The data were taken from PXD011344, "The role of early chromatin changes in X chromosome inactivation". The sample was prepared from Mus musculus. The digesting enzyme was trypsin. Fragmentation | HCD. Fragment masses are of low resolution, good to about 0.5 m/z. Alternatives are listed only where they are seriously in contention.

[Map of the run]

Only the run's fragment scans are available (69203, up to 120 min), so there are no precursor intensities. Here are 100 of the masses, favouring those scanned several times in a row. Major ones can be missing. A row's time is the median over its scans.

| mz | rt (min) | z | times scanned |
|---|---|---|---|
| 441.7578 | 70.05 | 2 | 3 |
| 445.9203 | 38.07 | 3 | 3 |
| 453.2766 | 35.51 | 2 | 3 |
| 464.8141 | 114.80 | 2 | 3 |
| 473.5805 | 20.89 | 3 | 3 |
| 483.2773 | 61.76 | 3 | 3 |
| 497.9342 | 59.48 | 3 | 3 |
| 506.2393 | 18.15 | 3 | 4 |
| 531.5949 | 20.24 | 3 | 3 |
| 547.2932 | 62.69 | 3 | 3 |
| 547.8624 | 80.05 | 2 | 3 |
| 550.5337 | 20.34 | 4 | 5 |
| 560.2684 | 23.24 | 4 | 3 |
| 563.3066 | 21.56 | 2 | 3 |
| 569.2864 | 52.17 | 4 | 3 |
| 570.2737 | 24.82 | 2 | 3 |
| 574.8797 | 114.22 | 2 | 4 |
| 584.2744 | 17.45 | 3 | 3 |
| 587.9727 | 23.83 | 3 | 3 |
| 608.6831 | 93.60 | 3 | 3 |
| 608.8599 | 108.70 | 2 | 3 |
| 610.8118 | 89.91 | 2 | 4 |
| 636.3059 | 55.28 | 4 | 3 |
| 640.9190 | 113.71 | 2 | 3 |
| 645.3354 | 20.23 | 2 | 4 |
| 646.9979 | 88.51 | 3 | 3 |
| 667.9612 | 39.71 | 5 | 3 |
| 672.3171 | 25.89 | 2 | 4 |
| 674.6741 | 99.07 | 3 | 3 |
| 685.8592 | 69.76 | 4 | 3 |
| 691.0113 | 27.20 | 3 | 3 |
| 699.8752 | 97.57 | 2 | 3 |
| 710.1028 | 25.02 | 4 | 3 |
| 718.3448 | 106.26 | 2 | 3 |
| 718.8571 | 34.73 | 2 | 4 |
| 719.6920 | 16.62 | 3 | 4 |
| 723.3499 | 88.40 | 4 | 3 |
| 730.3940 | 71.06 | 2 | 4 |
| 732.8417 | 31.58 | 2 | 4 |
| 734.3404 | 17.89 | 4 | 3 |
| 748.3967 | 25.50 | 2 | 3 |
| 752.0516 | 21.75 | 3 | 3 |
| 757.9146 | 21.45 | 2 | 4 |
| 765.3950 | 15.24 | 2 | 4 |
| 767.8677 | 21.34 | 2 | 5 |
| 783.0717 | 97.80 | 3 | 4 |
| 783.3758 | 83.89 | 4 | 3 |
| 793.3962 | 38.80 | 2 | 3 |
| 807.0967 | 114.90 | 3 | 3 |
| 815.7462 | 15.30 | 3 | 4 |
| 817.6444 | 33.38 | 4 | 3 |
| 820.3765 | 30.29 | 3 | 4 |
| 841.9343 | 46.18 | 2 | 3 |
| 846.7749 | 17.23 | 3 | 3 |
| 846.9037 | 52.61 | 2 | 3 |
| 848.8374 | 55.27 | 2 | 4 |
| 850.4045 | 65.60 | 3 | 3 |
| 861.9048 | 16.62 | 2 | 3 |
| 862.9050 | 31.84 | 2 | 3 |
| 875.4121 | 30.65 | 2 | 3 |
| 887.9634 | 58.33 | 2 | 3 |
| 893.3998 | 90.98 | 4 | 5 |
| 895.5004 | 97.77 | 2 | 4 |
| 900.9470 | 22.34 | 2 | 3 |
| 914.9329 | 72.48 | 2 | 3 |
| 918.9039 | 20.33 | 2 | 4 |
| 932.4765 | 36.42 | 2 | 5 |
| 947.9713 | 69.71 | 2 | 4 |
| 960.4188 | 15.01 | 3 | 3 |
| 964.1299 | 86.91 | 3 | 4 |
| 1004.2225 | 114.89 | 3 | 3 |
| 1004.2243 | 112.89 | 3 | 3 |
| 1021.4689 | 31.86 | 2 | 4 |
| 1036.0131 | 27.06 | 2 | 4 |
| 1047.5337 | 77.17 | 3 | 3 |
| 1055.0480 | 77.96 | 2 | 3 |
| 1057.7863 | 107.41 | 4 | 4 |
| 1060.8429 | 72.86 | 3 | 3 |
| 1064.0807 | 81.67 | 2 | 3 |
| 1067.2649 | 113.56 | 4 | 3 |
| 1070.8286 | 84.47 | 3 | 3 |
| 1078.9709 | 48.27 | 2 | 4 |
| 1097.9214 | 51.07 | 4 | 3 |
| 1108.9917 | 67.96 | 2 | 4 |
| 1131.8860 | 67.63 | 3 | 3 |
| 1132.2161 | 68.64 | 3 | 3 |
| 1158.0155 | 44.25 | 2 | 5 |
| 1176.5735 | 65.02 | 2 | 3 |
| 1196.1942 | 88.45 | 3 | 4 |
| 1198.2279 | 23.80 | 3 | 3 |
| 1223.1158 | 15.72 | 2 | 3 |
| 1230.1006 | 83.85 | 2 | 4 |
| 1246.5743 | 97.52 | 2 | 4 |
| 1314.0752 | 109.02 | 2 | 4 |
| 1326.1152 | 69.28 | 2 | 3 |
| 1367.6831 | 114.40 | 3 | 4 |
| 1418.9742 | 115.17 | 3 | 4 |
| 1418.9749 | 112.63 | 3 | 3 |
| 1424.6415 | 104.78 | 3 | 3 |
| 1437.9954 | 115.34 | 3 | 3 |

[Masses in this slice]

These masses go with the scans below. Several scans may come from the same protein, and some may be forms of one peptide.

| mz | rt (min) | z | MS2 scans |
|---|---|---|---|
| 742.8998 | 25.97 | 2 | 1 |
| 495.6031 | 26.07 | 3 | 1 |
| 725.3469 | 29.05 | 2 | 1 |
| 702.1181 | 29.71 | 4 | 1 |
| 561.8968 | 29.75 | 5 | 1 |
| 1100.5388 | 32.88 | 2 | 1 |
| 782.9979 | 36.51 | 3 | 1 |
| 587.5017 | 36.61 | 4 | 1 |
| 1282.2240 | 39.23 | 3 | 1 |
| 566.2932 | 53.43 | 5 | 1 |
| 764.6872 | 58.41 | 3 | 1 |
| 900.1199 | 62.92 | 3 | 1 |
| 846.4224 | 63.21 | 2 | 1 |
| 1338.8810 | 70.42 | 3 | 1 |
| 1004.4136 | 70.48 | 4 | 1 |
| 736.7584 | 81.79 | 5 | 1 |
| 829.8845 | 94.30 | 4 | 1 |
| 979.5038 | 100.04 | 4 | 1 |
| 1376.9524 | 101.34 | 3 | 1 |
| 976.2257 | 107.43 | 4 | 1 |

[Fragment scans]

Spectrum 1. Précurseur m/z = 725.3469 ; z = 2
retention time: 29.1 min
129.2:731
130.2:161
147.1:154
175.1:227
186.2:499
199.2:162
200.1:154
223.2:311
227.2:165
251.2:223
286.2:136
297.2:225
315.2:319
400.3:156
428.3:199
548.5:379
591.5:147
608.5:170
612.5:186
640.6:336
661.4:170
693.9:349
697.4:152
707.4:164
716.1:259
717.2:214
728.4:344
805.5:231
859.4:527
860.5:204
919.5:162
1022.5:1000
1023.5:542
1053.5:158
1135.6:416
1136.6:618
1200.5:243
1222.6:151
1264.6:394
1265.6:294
Identified fragments: 175.1 [y1], 186.2 [b2], 297.2 [b3-H2O], 315.2 [b3], 400.3 [a4], 428.3 [b4], 591.5 [b5], 728.4 [y6], 805.5 [b7-H2O], 859.4 [y7], 860.5 [y7 13C], 1022.5 [y8], 1023.5 [y8 13C], 1135.6 [y9], 1264.6 [y10], 1265.6 [y10 13C]
Proposed peptide: GKEIYMTMAYSR
Est. probability: 99%

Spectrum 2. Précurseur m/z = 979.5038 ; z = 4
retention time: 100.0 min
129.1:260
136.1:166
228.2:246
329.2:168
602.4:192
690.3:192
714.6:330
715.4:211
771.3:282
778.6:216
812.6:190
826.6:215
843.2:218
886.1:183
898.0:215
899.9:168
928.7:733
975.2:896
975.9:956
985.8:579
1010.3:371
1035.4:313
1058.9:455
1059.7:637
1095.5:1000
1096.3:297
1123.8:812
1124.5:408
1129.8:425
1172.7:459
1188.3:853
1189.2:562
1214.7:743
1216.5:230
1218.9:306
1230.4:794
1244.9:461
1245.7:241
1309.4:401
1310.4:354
Identified fragments: 228.2 [b2], 329.2 [b3], 602.4 [y6], 714.6 [b13²⁺], 771.3 [b14²⁺], 778.6 [y15²⁺], 826.6 [b15-H2O²⁺ or b8-NH3], 843.2 [b8 or y16²⁺], 899.9 [b16²⁺ or y17²⁺], 975.2 [prec-H2O⁴⁺], 985.8 [y19²⁺], 1058.9 [y20²⁺], 1059.7 [b19²⁺], 1123.8 [y21²⁺], 1124.5 [b31³⁺], 1129.8 [y31³⁺], 1172.7 [y32³⁺], 1188.3 [y22²⁺], 1216.5 [b22²⁺], 1230.4 [y34³⁺], 1244.9 [y23²⁺], 1309.4 [y24²⁺]
Proposed peptide: LNTAEDAKDVIKEIEEFDGLEALRLEGNTVGVEAAR
Est. probability: 90%

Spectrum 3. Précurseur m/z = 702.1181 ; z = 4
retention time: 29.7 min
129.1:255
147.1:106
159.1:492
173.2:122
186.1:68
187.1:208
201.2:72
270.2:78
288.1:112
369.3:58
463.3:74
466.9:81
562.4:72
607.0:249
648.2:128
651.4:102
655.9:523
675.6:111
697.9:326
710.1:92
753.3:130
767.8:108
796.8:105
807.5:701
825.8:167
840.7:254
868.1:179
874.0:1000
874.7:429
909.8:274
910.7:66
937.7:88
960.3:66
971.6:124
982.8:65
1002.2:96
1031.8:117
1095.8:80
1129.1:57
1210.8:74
Identified fragments: 129.1 [y1-H2O], 147.1 [y1], 159.1 [a2], 187.1 [b2], 270.2 [b3-H2O], 288.1 [b3], 369.3 [b4-H2O], 463.3 [y4], 466.9 [y8²⁺], 562.4 [y5], 675.6 [y6 or b12-H2O²⁺], 697.9 [prec-H2O⁴⁺], 807.5 [y20³⁺], 874.0 [y22³⁺], 937.7 [b16²⁺], 1002.2 [b17²⁺], 1031.8 [y17²⁺], 1095.8 [y18²⁺]
Proposed peptide: SVTVTQKVEEHEETFEEKLVSTKK
Est. probability: 90%

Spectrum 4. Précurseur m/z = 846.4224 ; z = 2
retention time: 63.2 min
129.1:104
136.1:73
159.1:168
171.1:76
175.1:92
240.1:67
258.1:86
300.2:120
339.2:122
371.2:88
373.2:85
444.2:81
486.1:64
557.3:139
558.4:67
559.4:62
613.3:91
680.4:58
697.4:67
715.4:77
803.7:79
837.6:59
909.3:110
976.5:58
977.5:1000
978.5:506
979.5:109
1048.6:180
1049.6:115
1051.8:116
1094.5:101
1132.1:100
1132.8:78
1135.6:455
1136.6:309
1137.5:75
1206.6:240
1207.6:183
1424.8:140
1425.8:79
Identified fragments: 136.1 [imm(Y)], 159.1 [imm(W)], 171.1 [b2], 175.1 [y1], 300.2 [b3], 486.1 [b4], 557.3 [b5], 558.4 [b5 13C], 680.4 [y6], 697.4 [b7-H2O], 715.4 [b7], 837.6 [prec-H2O²⁺], 977.5 [y9], 978.5 [y9 13C], 1048.6 [y10], 1049.6 [y10 13C], 1135.6 [y11], 1136.6 [y11 13C], 1206.6 [y12], 1207.6 [y12 13C]
Proposed peptide: LGEWASAPAEATGLYR
Est. probability: 99%

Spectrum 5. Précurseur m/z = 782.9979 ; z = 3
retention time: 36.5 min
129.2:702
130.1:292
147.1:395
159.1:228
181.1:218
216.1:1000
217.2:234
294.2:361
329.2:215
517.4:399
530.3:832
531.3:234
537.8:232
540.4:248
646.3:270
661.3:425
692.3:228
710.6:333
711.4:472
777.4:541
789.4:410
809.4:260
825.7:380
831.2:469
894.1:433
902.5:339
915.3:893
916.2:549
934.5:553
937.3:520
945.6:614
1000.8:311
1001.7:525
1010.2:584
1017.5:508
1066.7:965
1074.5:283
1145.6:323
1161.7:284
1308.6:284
Identified fragments: 129.2 [y1-H2O], 147.1 [y1], 159.1 [imm(W)], 216.1 [b2], 294.2 [y2], 329.2 [b3], 537.8 [y8²⁺], 711.4 [y17³⁺], 777.4 [prec-H2O³⁺], 809.4 [y6], 825.7 [y13²⁺], 894.1 [y14²⁺], 934.5 [b16²⁺], 937.3 [y7], 945.6 [y15²⁺], 1010.2 [y16²⁺], 1066.7 [y17²⁺], 1074.5 [y8]
Proposed peptide: SQLECHSDQNMHQAEEWFK
Est. probability: 99%

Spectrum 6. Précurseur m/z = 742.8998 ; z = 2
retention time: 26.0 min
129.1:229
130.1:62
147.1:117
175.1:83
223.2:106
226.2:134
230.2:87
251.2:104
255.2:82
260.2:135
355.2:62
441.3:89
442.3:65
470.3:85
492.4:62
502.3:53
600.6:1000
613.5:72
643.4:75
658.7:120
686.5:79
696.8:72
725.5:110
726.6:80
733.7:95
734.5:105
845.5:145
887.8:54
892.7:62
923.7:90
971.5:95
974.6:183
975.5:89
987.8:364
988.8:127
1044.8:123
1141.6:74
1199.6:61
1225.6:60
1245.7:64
Identified fragments: 129.1 [y1-H2O], 147.1 [y1], 260.2 [y2], 355.2 [a4], 492.4 [b10²⁺], 502.3 [y4], 600.6 [y11²⁺], 686.5 [y13²⁺], 733.7 [prec-H2O²⁺], 845.5 [y8], 974.6 [y9], 975.5 [y9 13C], 1199.6 [y11], 1225.6 [b12]
Proposed peptide: LGDPKESAGQLELK
Est. probability: 99%

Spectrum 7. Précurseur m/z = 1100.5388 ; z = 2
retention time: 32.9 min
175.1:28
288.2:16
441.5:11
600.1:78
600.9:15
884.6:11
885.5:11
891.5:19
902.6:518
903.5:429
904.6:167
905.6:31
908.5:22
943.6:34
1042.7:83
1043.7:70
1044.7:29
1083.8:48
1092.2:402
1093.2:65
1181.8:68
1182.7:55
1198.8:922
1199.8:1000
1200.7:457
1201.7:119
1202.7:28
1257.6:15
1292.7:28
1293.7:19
Identified fragments: 175.1 [y1], 288.2 [y2], 891.5 [b9-NH3], 908.5 [b9], 943.6 [y7], 1257.6 [b12], 1292.7 [y10], 1293.7 [y10 13C]
Proposed peptide: QASHAQLGDAYDQEIRELR
Est. probability: 60%

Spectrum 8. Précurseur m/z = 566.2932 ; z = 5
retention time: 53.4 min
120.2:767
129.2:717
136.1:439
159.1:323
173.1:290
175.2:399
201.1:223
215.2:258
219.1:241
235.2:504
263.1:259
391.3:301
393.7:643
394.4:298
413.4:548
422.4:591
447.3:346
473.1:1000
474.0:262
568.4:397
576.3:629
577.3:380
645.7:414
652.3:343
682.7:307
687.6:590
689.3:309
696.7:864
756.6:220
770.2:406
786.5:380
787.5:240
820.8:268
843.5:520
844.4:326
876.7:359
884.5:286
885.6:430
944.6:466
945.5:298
Identified fragments: 120.2 [imm(F)], 136.1 [imm(Y)], 175.2 [y1], 393.7 [y6²⁺], 413.4 [y3], 422.4 [y7²⁺], 576.3 [y4], 689.3 [y5], 696.7 [b12²⁺], 770.2 [b13²⁺], 786.5 [y6], 787.5 [y6 13C], 843.5 [y7], 844.4 [y7 13C], 885.6 [b16²⁺], 944.6 [y8], 945.5 [y8 13C]
Proposed peptide: KLLEGEETRFSTFSGSITGPLYTHR selected as M+1
Est. probability: 90%

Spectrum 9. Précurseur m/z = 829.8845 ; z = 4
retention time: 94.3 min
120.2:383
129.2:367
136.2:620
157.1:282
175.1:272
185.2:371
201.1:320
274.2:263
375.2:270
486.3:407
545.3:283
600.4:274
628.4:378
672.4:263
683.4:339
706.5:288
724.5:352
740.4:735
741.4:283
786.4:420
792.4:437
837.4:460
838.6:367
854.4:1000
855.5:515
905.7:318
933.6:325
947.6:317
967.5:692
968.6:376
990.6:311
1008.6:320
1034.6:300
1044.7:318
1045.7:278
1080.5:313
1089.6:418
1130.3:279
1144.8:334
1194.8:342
Identified fragments: 120.2 [imm(F)], 129.2 [y1-H2O], 136.2 [imm(Y)], 157.1 [a2], 185.2 [b2], 683.4 [y7], 706.5 [b7-H2O], 724.5 [b7], 740.4 [y8], 741.4 [y8 13C], 837.4 [b8], 854.4 [y9], 855.5 [y9 13C], 967.5 [y10], 968.6 [y10 13C], 1080.5 [y11]
Proposed peptide: LAYSSAMLSSAESSLDFSQSSSLLNGGSGGDYK
Est. probability: 90%

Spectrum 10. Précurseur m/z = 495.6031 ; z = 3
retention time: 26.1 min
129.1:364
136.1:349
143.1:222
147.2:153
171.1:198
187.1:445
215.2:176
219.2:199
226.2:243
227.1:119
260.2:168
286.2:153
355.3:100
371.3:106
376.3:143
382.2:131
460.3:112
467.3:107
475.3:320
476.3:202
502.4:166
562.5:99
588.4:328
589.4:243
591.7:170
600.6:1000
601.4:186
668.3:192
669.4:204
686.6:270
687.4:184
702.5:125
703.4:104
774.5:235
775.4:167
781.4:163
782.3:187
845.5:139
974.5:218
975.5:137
Same neutral mass as scan 6, in a different charge state and at about the same time. Recurring here: scan 6's y1, y2, y4, y8, y9, y11²⁺ and y13²⁺.
Identified fragments: 129.1 [y1-H2O], 143.1 [a2], 147.2 [y1], 171.1 [b2], 260.2 [y2], 286.2 [b3], 355.3 [b7-H2O²⁺ or a4], 502.4 [y4], 600.6 [y11²⁺], 686.6 [y13²⁺], 687.4 [y6], 781.4 [b8-NH3], 845.5 [y8], 974.5 [y9], 975.5 [y9 13C]
Proposed peptide: LGDPKESAGQLELK
Est. probability: 99%

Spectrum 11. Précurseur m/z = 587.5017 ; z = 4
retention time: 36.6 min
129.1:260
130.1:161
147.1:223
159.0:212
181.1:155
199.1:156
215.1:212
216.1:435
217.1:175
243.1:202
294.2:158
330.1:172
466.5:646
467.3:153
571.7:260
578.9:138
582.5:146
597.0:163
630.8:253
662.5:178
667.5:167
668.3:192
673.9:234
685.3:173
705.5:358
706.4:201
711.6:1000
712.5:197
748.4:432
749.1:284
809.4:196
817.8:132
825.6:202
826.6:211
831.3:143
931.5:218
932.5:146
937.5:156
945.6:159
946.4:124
The same neutral mass as scan 5, at another charge and at about the same time. The peaks in common include scan 5's b2, y1, y2, y6, y7, y13²⁺, y15²⁺ and y17³⁺.
Identified fragments: 129.1 [y1-H2O], 147.1 [y1], 159.0 [imm(W)], 199.1 [b2-NH3], 216.1 [b2], 294.2 [y2], 571.7 [b10²⁺], 630.8 [y15³⁺], 673.9 [y16³⁺], 705.5 [b12²⁺ or y17-H2O³⁺], 711.6 [y17³⁺], 809.4 [y6], 825.6 [y13²⁺], 937.5 [y7], 945.6 [y15²⁺]
Proposed peptide: SQLECHSDQNMHQAEEWFK
Est. probability: 99%

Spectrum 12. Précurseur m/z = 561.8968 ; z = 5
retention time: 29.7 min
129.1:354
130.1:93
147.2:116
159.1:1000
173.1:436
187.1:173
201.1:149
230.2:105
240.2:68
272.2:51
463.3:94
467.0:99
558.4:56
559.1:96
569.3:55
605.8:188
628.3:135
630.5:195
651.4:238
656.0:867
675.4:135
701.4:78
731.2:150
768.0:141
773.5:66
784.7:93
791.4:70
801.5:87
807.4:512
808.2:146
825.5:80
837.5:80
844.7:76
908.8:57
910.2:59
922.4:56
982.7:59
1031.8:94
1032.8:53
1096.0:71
Same neutral mass as scan 3, at another charge and at about the same time. The peaks in common include that scan's b2, y1, y4, y8²⁺, y17²⁺, y18²⁺ and y20³⁺.
Identified fragments: 129.1 [y1-H2O], 147.2 [y1], 159.1 [a2], 187.1 [b2], 463.3 [y4], 467.0 [y8²⁺], 558.4 [prec-H2O⁵⁺], 569.3 [y14³⁺], 675.4 [y6], 773.5 [y19³⁺], 784.7 [y13²⁺], 807.4 [y20³⁺], 825.5 [b8-H2O], 1031.8 [y17²⁺], 1096.0 [y18²⁺]
Proposed peptide: SVTVTQKVEEHEETFEEKLVSTKK
Est. probability: 99%

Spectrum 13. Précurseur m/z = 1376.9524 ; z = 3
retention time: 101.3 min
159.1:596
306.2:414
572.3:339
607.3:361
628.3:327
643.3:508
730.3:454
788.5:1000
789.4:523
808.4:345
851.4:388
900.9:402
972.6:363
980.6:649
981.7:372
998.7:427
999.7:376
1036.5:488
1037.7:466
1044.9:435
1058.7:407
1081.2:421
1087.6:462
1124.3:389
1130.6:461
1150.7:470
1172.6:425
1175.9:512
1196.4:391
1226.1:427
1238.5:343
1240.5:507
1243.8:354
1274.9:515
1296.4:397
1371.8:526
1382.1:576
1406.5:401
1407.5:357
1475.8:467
Identified fragments: 306.2 [b3], 607.3 [b5], 788.5 [y7], 789.4 [y7 13C], 972.6 [y19²⁺], 1044.9 [y21²⁺], 1087.6 [y10], 1175.9 [y23²⁺], 1240.5 [y24²⁺], 1243.8 [b23²⁺]
Proposed peptide: TGFWDCCSTSYAQSLEFDGSEGNAIAN(deam)SVGEIPSKLSEK
Est. probability: 45%
Not ruled out: TGFWDCCSTSYAQSLEFDGSEGN(deam)AIANSVGEIPSKLSEK 25%

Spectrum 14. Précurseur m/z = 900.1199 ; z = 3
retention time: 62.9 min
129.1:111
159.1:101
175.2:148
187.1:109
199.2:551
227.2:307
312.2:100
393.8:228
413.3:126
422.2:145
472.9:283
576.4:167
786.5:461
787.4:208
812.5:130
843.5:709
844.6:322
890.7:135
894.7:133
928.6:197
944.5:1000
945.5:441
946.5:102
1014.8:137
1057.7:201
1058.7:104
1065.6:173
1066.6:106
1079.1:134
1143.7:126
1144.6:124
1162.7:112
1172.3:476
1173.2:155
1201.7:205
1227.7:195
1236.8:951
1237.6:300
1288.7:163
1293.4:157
Identified fragments: 175.2 [y1], 199.2 [a2], 227.2 [b2], 312.2 [y2], 393.8 [y6²⁺], 413.3 [y3 or b4], 422.2 [y7²⁺], 472.9 [y8²⁺], 576.4 [y4], 786.5 [y6], 787.4 [y6 13C], 812.5 [y15²⁺ or b15-H2O²⁺], 843.5 [y7], 844.6 [y7 13C], 928.6 [b8 or b17²⁺], 944.5 [y8], 945.5 [y8 13C], 1014.8 [y18²⁺], 1057.7 [y9], 1058.7 [y9 13C], 1079.1 [y19²⁺], 1143.7 [y20²⁺ or b21²⁺], 1162.7 [b10], 1172.3 [y21²⁺], 1201.7 [y11], 1227.7 [y22-H2O²⁺], 1236.8 [y22²⁺], 1288.7 [y12], 1293.4 [y23²⁺]
Proposed peptide: LLEGEETRFSTFSGSITGPLYTHR
Est. probability: 99%

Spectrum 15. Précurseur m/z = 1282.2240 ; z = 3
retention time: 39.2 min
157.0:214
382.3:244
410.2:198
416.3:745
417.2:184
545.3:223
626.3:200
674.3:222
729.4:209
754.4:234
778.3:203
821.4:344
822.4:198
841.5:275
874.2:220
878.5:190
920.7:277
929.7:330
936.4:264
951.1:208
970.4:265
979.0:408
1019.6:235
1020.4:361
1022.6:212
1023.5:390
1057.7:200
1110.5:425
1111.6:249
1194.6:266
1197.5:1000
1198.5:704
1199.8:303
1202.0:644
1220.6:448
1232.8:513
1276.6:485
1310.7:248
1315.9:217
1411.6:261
Identified fragments: 382.3 [a5], 410.2 [b5], 416.3 [y4], 417.2 [y4 13C], 545.3 [y5], 626.3 [b7], 674.3 [y6], 754.4 [b8], 821.4 [y7], 822.4 [y7 13C], 841.5 [b9], 929.7 [b18²⁺], 936.4 [y8], 970.4 [b10], 979.0 [b19²⁺], 1022.6 [b20²⁺], 1023.5 [y9], 1110.5 [y10], 1111.6 [y10 13C], 1194.6 [y23²⁺], 1197.5 [y11], 1198.5 [y11 13C], 1202.0 [y34³⁺], 1220.6 [y35³⁺], 1411.6 [y13]
Proposed peptide: ALGPASEQSENEKDDASQVSSTSNDVSSSDFEEGPSR selected as M+1
Est. probability: 85%

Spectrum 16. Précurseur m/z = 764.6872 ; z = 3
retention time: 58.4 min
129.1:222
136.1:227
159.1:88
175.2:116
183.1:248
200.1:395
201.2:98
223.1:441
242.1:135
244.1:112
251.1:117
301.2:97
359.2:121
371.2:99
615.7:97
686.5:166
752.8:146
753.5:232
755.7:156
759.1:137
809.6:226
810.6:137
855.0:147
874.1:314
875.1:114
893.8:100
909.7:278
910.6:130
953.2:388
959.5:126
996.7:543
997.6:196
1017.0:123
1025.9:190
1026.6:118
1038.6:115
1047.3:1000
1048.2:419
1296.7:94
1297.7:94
Identified fragments: 175.2 [y1], 183.1 [b2-NH3], 200.1 [b2], 301.2 [b3], 359.2 [y3], 371.2 [b4-NH3], 615.7 [b12²⁺], 759.1 [prec-H2O³⁺], 809.6 [y14²⁺], 874.1 [y15²⁺], 909.7 [y16²⁺], 953.2 [y17²⁺], 959.5 [y8], 996.7 [y18²⁺], 1047.3 [y19²⁺], 1296.7 [y11], 1297.7 [y11 13C]
Proposed peptide: AQTSSAESSFSFCKEEVDALR
Est. probability: 99%

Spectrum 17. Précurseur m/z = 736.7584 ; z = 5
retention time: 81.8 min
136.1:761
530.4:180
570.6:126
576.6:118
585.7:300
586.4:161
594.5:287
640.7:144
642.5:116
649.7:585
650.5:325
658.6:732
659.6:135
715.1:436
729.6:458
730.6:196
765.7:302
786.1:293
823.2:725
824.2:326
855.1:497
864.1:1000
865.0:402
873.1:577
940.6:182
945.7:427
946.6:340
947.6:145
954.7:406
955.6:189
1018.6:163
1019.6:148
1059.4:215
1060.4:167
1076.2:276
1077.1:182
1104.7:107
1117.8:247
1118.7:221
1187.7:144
Identified fragments: 136.1 [imm(Y)], 530.4 [y9²⁺], 594.5 [y10²⁺ or b10-H2O²⁺], 658.6 [y11²⁺], 715.1 [y12²⁺], 729.6 [b12²⁺], 765.7 [y13²⁺], 786.1 [b13²⁺], 823.2 [y14²⁺], 864.1 [y22³⁺ or b15-H2O²⁺], 873.1 [b15²⁺], 945.7 [b16-H2O²⁺], 954.7 [b16²⁺ or b8], 1018.6 [b17²⁺], 1059.4 [y9], 1060.4 [y9 13C], 1076.2 [b18²⁺], 1117.8 [b19-H2O²⁺ or y28-H2O³⁺], 1187.7 [y10]
Proposed peptide: (pyro)-QLSDIEERHNHDLSSYQDTIQQLENELRGTK
Est. probability: 90%

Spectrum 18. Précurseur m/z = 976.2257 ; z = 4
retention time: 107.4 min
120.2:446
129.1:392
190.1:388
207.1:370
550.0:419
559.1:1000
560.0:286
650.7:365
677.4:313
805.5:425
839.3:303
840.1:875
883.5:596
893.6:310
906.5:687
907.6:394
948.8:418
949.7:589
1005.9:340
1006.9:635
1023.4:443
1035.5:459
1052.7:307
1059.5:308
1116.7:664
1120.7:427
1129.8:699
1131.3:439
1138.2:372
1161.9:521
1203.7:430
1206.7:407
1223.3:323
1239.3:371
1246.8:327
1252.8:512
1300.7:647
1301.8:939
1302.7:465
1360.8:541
Identified fragments: 120.2 [imm(F)], 207.1 [a2], 559.1 [y9²⁺], 677.4 [y5], 805.5 [y6], 883.5 [b8], 906.5 [y7], 907.6 [y7 13C], 1116.7 [y9], 1161.9 [y19²⁺], 1203.7 [y10], 1300.7 [y11], 1301.8 [b22²⁺]
Proposed peptide: FSCTDCEPM(ox)VID(-h2o)KLPFDKYELEPSPLTQFILER
Est. probability: 5%
Not ruled out: FSCTD(-h2o)CEPM(ox)VIDKLPFDKYELEPSPLTQFILER 5%; FS(-h2o)CTDCEPM(ox)VIDKLPFDKYELEPSPLTQFILER 5%; FSCTDCE(-h2o)PM(ox)VIDKLPFDKYELEPSPLTQFILER 5%

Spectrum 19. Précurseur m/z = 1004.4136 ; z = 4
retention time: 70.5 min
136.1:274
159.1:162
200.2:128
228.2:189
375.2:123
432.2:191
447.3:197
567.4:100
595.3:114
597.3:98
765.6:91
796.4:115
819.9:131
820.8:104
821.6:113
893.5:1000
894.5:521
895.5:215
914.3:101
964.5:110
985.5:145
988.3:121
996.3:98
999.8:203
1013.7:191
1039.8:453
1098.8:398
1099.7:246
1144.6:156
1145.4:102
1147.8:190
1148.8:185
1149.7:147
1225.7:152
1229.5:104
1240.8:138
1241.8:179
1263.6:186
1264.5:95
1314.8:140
Identified fragments: 136.1 [imm(Y)], 375.2 [y3], 432.2 [y4], 447.3 [y8²⁺], 595.3 [y5], 597.3 [b6], 796.4 [y7], 893.5 [y8], 894.5 [y8 13C], 914.3 [b9-NH3], 988.3 [b10], 1263.6 [y11], 1264.5 [y11 13C]
Proposed peptide: GFGDGYNGYGGGPGGNYGSGSYNDFGNYNQQPSNYGPMK
Est. probability: 60%

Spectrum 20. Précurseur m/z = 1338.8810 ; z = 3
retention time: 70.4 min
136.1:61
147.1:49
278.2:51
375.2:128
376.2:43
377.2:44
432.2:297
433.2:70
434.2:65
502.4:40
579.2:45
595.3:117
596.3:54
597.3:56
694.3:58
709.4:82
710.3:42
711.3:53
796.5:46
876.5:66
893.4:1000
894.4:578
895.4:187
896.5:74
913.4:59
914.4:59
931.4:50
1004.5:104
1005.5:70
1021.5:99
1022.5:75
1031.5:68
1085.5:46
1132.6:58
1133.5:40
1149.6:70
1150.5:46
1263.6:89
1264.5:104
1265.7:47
Identified fragments: 136.1 [imm(Y)], 147.1 [y1], 278.2 [y2], 375.2 [y3], 376.2 [y3 13C], 377.2 [b4], 432.2 [y4], 433.2 [y4 13C], 579.2 [b6-H2O], 595.3 [y5], 596.3 [y5 13C], 597.3 [b6], 694.3 [b7-NH3], 709.4 [y6], 710.3 [y6 13C], 711.3 [b7], 796.5 [y7], 876.5 [y8-NH3], 893.4 [y8], 894.4 [y8 13C], 913.4 [b9-H2O], 914.4 [b9-NH3], 931.4 [b9], 1004.5 [y9-NH3], 1005.5 [y9-NH3 13C], 1021.5 [y9], 1022.5 [y9 13C], 1085.5 [b12-NH3], 1149.6 [y10], 1150.5 [y10 13C], 1263.6 [y11]
Proposed peptide: GFGDGYNGYGGGPGGNYGSGSYNDFGNYNQQPSNYGPMK
Est. probability: 90%

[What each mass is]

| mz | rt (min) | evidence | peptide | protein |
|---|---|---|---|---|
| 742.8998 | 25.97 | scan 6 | LGDPKESAGQLELK | Alg13 |
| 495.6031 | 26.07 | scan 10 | LGDPKESAGQLELK | Alg13 |
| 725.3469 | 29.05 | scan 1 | GKEIYMTMAYSR | Alg13 |
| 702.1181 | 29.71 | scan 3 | SVTVTQKVEEHEETFEEKLVSTKK | Nefm |
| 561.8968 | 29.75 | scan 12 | SVTVTQKVEEHEETFEEKLVSTKK | Nefm |
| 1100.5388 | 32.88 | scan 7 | QASHAQLGDAYDQEIRELR (uncertain) | Nefm, if the peptide is right |
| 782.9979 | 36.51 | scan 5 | SQLECHSDQNMHQAEEWFK | Nefm |
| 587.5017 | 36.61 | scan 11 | SQLECHSDQNMHQAEEWFK | Nefm |
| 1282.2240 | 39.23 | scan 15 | ALGPASEQSENEKDDASQVSSTSNDVSSSDFEEGPSR selected as M+1 | Jarid2 |
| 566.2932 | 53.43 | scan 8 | KLLEGEETRFSTFSGSITGPLYTHR selected as M+1 | Nefm |
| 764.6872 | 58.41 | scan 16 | AQTSSAESSFSFCKEEVDALR | Mad1l1 |
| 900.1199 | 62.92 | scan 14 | LLEGEETRFSTFSGSITGPLYTHR | Nefm |
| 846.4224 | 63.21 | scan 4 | LGEWASAPAEATGLYR | Fam107a |
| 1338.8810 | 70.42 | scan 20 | GFGDGYNGYGGGPGGNYGSGSYNDFGNYNQQPSNYGPMK | a variant or close relative of Hnrnpa2b1 |
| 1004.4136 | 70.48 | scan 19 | GFGDGYNGYGGGPGGNYGSGSYNDFGNYNQQPSNYGPMK (uncertain) | a variant or close relative of Hnrnpa2b1, if the peptide is right |
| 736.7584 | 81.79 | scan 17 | (pyro)-QLSDIEERHNHDLSSYQDTIQQLENELRGTK | Nefm |
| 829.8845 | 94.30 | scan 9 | LAYSSAMLSSAESSLDFSQSSSLLNGGSGGDYK | Nefm |
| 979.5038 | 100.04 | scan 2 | LNTAEDAKDVIKEIEEFDGLEALRLEGNTVGVEAAR | Rangap1 |
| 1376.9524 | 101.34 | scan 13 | TGFWDCCSTSYAQSLEFDGSEGNAIAN(deam)SVGEIPSKLSEK (only a guess) | Obi1, if the peptide is right |
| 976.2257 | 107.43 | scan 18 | FSCTDCEPM(ox)VID(-h2o)KLPFDKYELEPSPLTQFILER (only a guess) | Ints6, if the peptide is right |

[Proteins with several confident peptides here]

- Scans 1, 6 and 10: 2 peptides of UDP-N-acetylglucosamine transferase subunit ALG13 (Alg13, Q9D8C3). These scans cover residues 285-298 and 589-600 of its 1166 residues.
- Scans 3, 5, 8, 9, 11, 12, 14 and 17: 6 peptides of Neurofilament medium polypeptide (Nefm, P08553). These scans cover residues 61-93, 273-291, 342-372, 401-425 and 808-831 of its 848 residues. Scan 7 may belong here too.